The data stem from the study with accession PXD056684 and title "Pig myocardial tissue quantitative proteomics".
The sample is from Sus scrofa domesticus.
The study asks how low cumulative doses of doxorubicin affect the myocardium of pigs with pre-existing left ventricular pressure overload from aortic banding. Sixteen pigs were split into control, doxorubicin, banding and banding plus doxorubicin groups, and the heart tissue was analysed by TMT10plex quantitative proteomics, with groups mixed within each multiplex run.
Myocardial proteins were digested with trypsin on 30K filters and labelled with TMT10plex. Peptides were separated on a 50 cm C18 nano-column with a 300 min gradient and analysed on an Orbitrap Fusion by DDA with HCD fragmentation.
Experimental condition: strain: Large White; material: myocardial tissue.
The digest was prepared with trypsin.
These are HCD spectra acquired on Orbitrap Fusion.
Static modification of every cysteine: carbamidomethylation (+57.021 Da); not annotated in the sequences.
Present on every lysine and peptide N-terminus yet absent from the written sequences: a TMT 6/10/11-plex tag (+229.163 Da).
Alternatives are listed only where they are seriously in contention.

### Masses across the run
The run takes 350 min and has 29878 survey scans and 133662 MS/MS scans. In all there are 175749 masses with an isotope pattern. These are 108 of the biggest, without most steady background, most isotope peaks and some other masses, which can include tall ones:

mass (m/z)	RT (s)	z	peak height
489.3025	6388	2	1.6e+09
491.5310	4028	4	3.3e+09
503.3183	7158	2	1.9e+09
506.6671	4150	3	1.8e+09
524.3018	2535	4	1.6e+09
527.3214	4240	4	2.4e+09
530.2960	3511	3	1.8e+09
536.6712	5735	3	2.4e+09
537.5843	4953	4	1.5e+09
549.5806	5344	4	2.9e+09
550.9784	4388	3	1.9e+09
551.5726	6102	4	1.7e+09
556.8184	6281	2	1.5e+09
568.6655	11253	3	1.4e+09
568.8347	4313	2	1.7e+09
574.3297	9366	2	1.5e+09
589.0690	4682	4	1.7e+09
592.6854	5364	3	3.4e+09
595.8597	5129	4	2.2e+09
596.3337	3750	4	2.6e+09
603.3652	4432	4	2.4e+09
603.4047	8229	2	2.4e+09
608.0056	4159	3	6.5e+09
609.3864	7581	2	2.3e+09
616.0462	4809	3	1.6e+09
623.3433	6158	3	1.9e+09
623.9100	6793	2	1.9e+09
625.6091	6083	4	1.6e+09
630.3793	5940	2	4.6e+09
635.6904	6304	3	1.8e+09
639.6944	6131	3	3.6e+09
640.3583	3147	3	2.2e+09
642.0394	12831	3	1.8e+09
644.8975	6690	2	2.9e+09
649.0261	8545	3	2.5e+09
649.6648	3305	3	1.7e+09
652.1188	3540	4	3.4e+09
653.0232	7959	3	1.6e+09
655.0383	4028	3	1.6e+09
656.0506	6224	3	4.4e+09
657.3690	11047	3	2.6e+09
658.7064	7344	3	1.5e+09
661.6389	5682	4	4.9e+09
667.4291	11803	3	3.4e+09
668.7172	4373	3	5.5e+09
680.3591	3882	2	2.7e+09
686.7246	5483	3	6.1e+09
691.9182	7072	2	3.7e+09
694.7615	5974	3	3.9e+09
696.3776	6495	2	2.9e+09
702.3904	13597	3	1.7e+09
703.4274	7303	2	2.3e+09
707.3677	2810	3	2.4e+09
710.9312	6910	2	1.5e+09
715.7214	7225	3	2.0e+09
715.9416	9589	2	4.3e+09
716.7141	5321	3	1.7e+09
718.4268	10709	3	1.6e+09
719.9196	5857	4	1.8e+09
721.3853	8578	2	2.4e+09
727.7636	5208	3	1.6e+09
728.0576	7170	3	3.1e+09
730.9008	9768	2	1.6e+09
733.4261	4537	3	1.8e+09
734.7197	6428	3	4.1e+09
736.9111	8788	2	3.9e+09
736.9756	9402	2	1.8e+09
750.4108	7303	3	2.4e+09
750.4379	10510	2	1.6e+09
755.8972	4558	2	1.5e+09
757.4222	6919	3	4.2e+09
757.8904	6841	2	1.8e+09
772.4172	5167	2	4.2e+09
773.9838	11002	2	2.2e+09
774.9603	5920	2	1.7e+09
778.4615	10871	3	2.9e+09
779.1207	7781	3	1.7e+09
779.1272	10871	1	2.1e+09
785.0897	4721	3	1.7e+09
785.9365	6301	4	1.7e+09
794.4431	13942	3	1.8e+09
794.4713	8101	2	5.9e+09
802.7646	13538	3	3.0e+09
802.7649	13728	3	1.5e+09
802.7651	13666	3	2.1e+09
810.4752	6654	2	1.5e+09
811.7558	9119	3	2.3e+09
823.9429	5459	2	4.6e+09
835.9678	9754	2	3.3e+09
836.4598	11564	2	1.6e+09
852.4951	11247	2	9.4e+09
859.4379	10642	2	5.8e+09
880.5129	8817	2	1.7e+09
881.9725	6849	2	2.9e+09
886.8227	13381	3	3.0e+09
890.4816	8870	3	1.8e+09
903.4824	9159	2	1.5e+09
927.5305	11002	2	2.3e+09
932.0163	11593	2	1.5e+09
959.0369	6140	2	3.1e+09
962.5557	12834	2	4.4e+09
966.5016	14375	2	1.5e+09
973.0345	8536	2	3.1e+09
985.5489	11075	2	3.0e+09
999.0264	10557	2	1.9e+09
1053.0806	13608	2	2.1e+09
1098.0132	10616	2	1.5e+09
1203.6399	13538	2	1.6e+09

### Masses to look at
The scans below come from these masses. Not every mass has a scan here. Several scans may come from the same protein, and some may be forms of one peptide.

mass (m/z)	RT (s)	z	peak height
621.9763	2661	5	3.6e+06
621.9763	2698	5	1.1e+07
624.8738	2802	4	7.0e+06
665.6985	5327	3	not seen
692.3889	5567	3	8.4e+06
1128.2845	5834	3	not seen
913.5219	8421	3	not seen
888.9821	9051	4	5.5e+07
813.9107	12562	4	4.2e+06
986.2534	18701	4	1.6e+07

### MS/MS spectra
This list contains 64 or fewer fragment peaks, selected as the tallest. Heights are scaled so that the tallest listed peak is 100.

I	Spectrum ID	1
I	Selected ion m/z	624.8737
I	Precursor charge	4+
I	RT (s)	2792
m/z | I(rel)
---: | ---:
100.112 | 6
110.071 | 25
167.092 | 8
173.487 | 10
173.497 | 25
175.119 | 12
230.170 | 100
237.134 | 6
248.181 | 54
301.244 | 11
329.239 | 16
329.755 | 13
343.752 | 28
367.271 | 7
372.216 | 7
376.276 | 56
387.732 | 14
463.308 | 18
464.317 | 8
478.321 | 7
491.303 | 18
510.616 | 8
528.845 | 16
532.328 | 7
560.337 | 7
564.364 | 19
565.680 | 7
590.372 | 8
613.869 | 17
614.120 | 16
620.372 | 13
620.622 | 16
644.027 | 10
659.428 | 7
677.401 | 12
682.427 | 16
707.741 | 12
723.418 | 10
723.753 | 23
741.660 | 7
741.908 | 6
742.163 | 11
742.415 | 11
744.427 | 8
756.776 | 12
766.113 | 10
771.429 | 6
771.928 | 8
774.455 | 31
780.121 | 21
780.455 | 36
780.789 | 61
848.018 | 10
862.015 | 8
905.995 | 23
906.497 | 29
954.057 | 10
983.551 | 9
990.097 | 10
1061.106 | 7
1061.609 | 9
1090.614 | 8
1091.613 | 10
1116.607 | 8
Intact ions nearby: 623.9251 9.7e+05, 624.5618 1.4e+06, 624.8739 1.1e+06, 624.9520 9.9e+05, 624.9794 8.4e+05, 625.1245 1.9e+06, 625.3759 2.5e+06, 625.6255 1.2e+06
Candidate: VKPTATAPRPSGTPSVDK
Chance of being right: 0.99
Other candidates: -
From: Microtubule-associated protein (MAP4, A0A8D1R5F3)
Identified fragments: 230.170 -> cleaved tag, 376.276 -> y1, 774.455 -> y5, 906.497 -> y16++ iso1, 343.752 -> b2++, 905.995 -> y16++, 723.753 -> y17+++ iso1, 564.364 -> b7++, 491.303 -> y2, 620.622 -> parent-NH3++++, 329.239 -> b1, 682.427 -> b9-NH3++, 528.845 -> b6++, 387.732 -> y5++, 620.372 -> parent-H2O++++, 677.401 -> y4, 707.741 -> b17+++, 301.244 -> a1, 723.418 -> y17+++, 954.057 -> b15++, 1061.609 -> b17++ iso1, 771.928 -> y13++ iso1, 1116.607 -> y9, 590.372 -> y3, 862.015 -> b13++, 478.321 -> b5++, 1061.106 -> b17++, 771.429 -> y13++

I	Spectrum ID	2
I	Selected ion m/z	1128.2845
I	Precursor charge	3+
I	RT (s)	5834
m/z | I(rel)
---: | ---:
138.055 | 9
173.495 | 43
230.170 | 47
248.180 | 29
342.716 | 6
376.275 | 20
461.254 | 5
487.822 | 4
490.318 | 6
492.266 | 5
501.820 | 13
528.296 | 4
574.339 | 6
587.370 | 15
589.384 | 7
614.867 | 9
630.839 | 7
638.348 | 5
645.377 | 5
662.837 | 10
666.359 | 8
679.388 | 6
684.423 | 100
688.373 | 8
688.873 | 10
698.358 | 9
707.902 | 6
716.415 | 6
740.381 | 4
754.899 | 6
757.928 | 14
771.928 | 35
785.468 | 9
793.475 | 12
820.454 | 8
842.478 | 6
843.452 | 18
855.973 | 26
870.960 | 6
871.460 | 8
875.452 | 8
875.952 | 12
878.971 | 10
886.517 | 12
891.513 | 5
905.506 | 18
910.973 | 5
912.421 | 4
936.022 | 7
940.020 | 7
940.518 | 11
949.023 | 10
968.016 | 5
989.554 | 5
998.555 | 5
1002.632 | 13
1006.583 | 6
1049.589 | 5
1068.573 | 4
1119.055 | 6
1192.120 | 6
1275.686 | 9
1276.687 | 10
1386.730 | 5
Candidate: SSGIAKPEEGQPAVSVTGNDITTPPNK with an M+1 precursor
Chance of being right: 0.99
Other candidates: -
From: Microtubule-associated protein (MAP4, A0A8D1R5F3)
Identified fragments: 684.423 -> y4, 230.170 -> cleaved tag, 771.928 -> b11++, 855.973 -> b13++, 376.275 -> y1, 905.506 -> b14++, 587.370 -> y3, 1002.632 -> b6, 501.820 -> b6++, 886.517 -> y6, 940.518 -> b15-NH3++, 949.023 -> b15++, 785.468 -> y5, 614.867 -> b8++, 820.454 -> b12++, 940.020 -> b15-H2O++, 707.902 -> b10++, 679.388 -> b9++, 1192.120 -> b20++, 342.716 -> y4++, 574.339 -> b4, 490.318 -> y2, 989.554 -> b16-H2O++, 461.254 -> b3, 645.377 -> b5, 1386.730 -> y11, 998.555 -> b16++

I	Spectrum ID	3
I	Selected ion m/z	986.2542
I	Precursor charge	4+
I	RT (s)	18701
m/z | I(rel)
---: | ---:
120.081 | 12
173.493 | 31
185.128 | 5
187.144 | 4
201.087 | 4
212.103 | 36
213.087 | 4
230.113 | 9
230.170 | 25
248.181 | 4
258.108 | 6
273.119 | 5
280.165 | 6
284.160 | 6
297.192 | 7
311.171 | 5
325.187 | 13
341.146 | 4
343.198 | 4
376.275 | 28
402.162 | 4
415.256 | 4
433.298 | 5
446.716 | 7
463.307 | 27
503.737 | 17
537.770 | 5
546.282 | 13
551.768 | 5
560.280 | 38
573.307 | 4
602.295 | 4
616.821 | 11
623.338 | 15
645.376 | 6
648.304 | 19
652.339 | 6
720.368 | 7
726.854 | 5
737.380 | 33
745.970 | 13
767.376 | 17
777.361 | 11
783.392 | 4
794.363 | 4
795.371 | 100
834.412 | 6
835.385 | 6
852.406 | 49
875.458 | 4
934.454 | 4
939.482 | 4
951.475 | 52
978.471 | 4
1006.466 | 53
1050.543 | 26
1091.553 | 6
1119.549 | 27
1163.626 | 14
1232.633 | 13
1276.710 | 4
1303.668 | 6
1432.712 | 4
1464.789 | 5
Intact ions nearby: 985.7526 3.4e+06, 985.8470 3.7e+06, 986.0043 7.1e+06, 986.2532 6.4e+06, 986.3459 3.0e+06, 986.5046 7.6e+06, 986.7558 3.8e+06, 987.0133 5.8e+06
Candidate: ESDSFPNILAESGQETAQTQISTLLVVDNCSK with an M+2 precursor
Chance of being right: 0.98
Other candidates: -
From: Microtubule-associated protein (MAP4, A0A8D1R5F3)
Identified fragments: 795.371 -> b5, 1006.466 -> b7, 951.475 -> y6, 852.406 -> y5, 212.103 -> int PN, 737.380 -> y4, 376.275 -> y1, 463.307 -> y2, 1119.549 -> b8, 1050.543 -> y7, 230.170 -> cleaved tag, 648.304 -> b4, 767.376 -> a5, 623.338 -> y3, 1163.626 -> y8, 1232.633 -> b9, 325.187 -> int PNI, 120.081 -> imm F, 777.361 -> b5-H2O, 230.113 -> int QT, 1303.668 -> b10, 1091.553 -> a8, 835.385 -> y5-NH3, 258.108 -> int QE, 185.128 -> int LA, 1464.789 -> y11, 273.119 -> int SGQ, 1432.712 -> b11, 573.307 -> y8-H2O++, 201.087 -> int AE, 978.471 -> a7, 1276.710 -> y9, 402.162 -> int ESGQ, 934.454 -> y6-NH3, 415.256 -> int ISTL, 343.198 -> int TQI

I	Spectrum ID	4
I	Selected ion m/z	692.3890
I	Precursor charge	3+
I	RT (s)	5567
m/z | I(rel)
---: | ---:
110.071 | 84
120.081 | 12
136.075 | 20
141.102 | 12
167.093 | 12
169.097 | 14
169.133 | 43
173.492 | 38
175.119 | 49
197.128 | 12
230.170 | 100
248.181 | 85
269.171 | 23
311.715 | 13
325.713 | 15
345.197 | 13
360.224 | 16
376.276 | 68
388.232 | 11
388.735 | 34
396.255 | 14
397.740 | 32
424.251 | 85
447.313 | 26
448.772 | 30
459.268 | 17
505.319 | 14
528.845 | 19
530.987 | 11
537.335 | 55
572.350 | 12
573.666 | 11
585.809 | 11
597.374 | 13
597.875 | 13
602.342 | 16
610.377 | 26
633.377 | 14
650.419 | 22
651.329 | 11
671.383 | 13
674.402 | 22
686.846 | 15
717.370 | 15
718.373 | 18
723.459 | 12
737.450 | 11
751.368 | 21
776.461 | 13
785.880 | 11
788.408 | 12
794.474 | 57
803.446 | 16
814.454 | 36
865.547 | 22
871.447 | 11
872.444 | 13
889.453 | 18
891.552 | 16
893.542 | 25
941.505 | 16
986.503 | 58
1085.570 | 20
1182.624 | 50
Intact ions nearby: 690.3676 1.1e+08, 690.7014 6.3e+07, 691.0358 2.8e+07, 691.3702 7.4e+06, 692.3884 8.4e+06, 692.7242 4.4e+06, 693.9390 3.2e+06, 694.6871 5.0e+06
Candidate: GHLLSGVPVGDQNLAGGVR
Chance of being right: 0.99
Other candidates: -
From: Microtubule-associated protein (MAP4, A0A8D1R5F3)
Identified fragments: 230.170 -> cleaved tag, 424.251 -> b2, 110.071 -> imm H, 986.503 -> y10, 794.474 -> b6, 537.335 -> b3, 1182.624 -> y12, 175.119 -> y1, 169.133 -> int VP-CO, 814.454 -> y8, 388.735 -> b6-H2O++, 397.740 -> b6++, 893.542 -> b7, 269.171 -> b3++, 650.419 -> b4, 865.547 -> a7, 1085.570 -> y11, 459.268 -> y5, 360.224 -> b5-H2O++, 325.713 -> b4++, 396.255 -> a2, 776.461 -> b6-H2O, 197.128 -> int VP, 572.350 -> y6, 737.450 -> b5, 388.232 -> y4

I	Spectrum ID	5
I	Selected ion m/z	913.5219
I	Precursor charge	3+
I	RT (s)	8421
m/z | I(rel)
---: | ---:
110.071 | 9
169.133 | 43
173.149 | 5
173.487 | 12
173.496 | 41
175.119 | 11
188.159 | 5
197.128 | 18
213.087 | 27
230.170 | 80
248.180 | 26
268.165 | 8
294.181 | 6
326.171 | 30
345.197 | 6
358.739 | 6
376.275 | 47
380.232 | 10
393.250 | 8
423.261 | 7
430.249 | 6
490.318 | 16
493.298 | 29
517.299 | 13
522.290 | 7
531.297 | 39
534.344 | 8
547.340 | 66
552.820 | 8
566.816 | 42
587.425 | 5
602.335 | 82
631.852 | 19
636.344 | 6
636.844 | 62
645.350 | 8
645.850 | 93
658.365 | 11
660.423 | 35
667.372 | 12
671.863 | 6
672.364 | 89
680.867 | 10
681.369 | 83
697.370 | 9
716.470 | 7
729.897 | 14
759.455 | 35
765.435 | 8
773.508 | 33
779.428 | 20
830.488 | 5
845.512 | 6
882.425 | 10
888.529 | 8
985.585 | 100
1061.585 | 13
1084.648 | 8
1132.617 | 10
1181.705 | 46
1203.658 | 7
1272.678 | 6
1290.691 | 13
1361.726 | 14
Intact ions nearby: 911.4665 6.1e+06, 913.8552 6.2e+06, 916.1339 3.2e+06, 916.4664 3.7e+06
Candidate: KEESEAASAPVPVPDLLGNK
Chance of being right: 0.99
Other candidates: -
From: Microtubule-associated protein (MAP4, A0A8D1R5F3)
Identified fragments: 985.585 -> y7, 645.850 -> b8++, 672.364 -> b9-H2O++, 681.369 -> b9++, 602.335 -> b7++, 230.170 -> cleaved tag, 547.340 -> y3, 636.844 -> b8-H2O++, 376.275 -> y1, 1181.705 -> y9, 169.133 -> int PV-CO, 566.816 -> b6++, 531.297 -> b5++, 660.423 -> y4, 773.508 -> y5, 326.171 -> int PDL, 493.298 -> y7++, 213.087 -> int PD, 779.428 -> b11++, 197.128 -> int PV, 490.318 -> y2, 1361.726 -> b9, 729.897 -> b10++, 1061.585 -> b5, 1290.691 -> b8, 1132.617 -> b6, 888.529 -> y6, 268.165 -> int APV, 393.250 -> int PVPV, 1084.648 -> y8, 423.261 -> b3++, 1203.658 -> b7, 522.290 -> b5-H2O++, 716.470 -> b2, 358.739 -> b2++, 1272.678 -> b8-H2O, 845.512 -> b3, 294.181 -> int PVP, 587.425 -> b1, 830.488 -> y15-H2O++

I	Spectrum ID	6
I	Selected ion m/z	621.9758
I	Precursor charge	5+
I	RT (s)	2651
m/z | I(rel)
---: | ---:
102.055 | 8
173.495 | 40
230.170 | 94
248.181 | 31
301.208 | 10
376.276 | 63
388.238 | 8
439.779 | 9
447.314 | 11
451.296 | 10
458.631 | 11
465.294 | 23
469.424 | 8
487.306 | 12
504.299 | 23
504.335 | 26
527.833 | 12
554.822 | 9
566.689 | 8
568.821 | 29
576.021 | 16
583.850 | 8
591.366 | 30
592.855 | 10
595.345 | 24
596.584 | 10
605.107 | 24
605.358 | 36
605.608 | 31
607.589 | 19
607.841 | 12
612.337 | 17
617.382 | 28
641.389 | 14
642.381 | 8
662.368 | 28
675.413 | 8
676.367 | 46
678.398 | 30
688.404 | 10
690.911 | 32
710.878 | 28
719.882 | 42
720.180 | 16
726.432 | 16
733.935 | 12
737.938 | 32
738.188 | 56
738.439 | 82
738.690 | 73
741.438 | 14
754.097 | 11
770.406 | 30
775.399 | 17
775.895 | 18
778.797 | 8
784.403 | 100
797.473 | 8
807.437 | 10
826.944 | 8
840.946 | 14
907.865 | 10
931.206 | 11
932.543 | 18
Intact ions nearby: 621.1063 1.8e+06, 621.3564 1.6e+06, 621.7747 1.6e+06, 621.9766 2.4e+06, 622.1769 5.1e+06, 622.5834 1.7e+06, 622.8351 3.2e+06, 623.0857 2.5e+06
Candidate: ASPSKPASPSKPASAPAIRPGSK
Chance of being right: 0.90
Other candidates: -
From: Microtubule-associated protein (MAP4, A0A8D1R5F3)
Identified fragments: 230.170 -> cleaved tag, 376.276 -> y1, 690.911 -> y12++, 617.382 -> y4, 465.294 -> b5++, 576.021 -> b11+++, 726.432 -> y18+++, 527.833 -> y8++, 592.855 -> b8++, 301.208 -> b1, 388.238 -> b2, 642.381 -> y11++, 583.850 -> b8-H2O++

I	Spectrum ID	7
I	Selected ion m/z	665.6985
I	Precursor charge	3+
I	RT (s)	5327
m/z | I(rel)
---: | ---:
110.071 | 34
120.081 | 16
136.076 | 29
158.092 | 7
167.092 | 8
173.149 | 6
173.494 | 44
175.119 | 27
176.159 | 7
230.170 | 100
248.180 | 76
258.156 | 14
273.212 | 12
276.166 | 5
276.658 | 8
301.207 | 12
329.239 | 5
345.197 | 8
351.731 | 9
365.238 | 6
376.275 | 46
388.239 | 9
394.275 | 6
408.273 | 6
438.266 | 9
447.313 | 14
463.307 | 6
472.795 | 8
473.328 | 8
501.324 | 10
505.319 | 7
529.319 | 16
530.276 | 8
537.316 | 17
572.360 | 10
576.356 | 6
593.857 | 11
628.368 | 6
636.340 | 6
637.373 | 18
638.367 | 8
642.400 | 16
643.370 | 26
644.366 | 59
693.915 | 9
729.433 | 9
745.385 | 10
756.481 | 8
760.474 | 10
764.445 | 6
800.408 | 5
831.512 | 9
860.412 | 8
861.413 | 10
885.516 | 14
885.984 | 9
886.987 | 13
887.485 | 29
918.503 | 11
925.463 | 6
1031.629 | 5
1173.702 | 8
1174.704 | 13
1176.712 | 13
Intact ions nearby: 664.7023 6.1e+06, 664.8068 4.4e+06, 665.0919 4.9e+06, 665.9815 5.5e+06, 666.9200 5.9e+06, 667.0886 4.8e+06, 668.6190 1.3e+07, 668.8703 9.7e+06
Candidate: DKLEEISLASEM[Oxidation]R
Chance of being right: 0.90
Other candidates: -
From: Microtubule-associated protein (MAP4, A0A8D1R5F3)
Identified fragments: 230.170 -> cleaved tag, 644.366 -> parent-CH4SO+++, 175.119 -> y1, 637.373 -> b7++, 537.316 -> b5++, 258.156 -> y2-CH4SO, 593.857 -> b6++, 745.385 -> y7-CH4SO, 693.915 -> b8++, 729.433 -> b9++, 351.731 -> b2++, 472.795 -> b4++, 345.197 -> b1, 158.092 -> y1-NH3, 408.273 -> b3++, 628.368 -> b7-H2O++
Likely co-fragmented peptide: ASIAALEAK [z=2] - 376.275 -> y1, 388.239 -> b2, 447.313 -> y2, 501.324 -> b3, 572.360 -> b4, 576.356 -> y3, 756.481 -> b6, 760.474 -> y5, 831.512 -> y6, 1031.629 -> y8

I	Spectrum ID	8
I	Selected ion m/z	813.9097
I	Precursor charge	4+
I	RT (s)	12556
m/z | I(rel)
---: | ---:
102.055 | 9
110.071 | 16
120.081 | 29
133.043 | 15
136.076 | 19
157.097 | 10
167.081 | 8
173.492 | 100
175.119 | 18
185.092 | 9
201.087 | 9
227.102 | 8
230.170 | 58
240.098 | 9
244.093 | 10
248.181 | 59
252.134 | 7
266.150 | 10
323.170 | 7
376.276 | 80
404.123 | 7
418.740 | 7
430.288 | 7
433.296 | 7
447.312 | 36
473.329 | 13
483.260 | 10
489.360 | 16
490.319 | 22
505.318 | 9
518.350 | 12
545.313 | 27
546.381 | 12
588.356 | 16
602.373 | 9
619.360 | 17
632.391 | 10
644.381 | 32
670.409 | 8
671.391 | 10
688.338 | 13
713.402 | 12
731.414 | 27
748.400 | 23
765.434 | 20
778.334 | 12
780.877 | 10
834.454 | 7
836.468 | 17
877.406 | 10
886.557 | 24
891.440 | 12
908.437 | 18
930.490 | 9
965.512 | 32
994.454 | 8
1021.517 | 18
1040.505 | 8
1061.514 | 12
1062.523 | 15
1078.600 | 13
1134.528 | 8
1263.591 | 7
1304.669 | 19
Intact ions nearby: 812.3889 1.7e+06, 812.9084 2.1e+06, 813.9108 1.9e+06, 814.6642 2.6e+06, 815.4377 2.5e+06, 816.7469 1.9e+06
Candidate: VTDVSCQDQIQGAGFLPSVLCEENK
Chance of being right: 0.99
Other candidates: -
From: Microtubule-associated protein (MAP4, A0A8D1R5F3)
Identified fragments: 376.276 -> y1, 230.170 -> cleaved tag, 644.381 -> b4, 120.081 -> imm F, 545.313 -> b3, 731.414 -> b5, 748.400 -> y4, 490.319 -> y2, 1304.669 -> y9, 1021.517 -> y6, 908.437 -> y5, 619.360 -> y3, 133.043 -> imm C(cam), 891.440 -> b6, 713.402 -> b5-H2O, 102.055 -> imm E, 1134.528 -> b8, 404.123 -> int CQD, 430.288 -> b2

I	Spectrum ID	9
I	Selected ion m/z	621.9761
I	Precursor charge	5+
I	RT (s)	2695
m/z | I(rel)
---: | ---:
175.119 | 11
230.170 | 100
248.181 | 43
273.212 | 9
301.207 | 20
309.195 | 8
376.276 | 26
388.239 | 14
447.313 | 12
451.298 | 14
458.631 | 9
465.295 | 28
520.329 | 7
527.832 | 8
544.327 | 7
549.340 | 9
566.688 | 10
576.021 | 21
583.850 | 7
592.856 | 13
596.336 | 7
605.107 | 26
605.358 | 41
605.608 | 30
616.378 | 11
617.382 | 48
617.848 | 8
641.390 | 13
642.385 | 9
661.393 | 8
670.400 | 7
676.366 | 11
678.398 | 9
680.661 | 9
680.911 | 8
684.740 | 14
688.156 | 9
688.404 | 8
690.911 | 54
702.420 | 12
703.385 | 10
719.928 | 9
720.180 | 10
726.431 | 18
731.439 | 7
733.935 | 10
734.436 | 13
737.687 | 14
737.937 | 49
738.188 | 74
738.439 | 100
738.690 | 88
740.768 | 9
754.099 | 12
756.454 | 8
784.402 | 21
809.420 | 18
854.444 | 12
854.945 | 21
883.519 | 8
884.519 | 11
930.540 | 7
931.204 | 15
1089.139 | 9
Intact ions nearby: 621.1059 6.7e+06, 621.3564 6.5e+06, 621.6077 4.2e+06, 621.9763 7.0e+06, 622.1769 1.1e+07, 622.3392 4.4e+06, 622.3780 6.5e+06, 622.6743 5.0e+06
Same precursor as scan 6. Shared peaks include that scan's b8++, b11+++, y1, y4, y8++, y11++, y12++ and y18+++.
Candidate: ASPSKPASPSKPASAPAIRPGSK
Chance of being right: 0.99
Other candidates: -
From: Microtubule-associated protein (MAP4, A0A8D1R5F3)
Identified fragments: 230.170 -> cleaved tag, 690.911 -> y12++, 617.382 -> y4, 465.295 -> b5++, 376.276 -> y1, 576.021 -> b11+++, 301.207 -> b1, 726.431 -> y18+++, 684.740 -> b15+++, 388.239 -> b2, 592.856 -> b8++, 273.212 -> a1, 740.768 -> b17+++, 549.340 -> b7++, 642.385 -> y11++, 1089.139 -> y18++, 309.195 -> y4++, 527.832 -> y8++, 756.454 -> y5-NH3, 670.400 -> y16+++, 583.850 -> b8-H2O++, 520.329 -> y3

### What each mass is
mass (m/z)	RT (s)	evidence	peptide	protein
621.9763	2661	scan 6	ASPSKPASPSKPASAPAIRPGSK	MAP4
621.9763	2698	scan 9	ASPSKPASPSKPASAPAIRPGSK	MAP4
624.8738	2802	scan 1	VKPTATAPRPSGTPSVDK	MAP4
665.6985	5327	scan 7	DKLEEISLASEM[Oxidation]R	MAP4
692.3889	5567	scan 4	GHLLSGVPVGDQNLAGGVR	MAP4
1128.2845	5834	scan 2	SSGIAKPEEGQPAVSVTGNDITTPPNK with an M+1 precursor	MAP4
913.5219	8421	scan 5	KEESEAASAPVPVPDLLGNK	MAP4
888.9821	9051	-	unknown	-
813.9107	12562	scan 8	VTDVSCQDQIQGAGFLPSVLCEENK	MAP4
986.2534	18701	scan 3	ESDSFPNILAESGQETAQTQISTLLVVDNCSK with an M+2 precursor	MAP4

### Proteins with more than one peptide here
- Scans 1, 2, 3, 4, 5, 6, 7, 8 and 9: 8 peptides of Microtubule-associated protein (MAP4, A0A8D1R5F3). These scans cover residues 1287-1311, 1419-1450, 1538-1556, 1575-1594, 1633-1645, 1757-1783, 1878-1900 and 1987-2004 of its 2249 residues.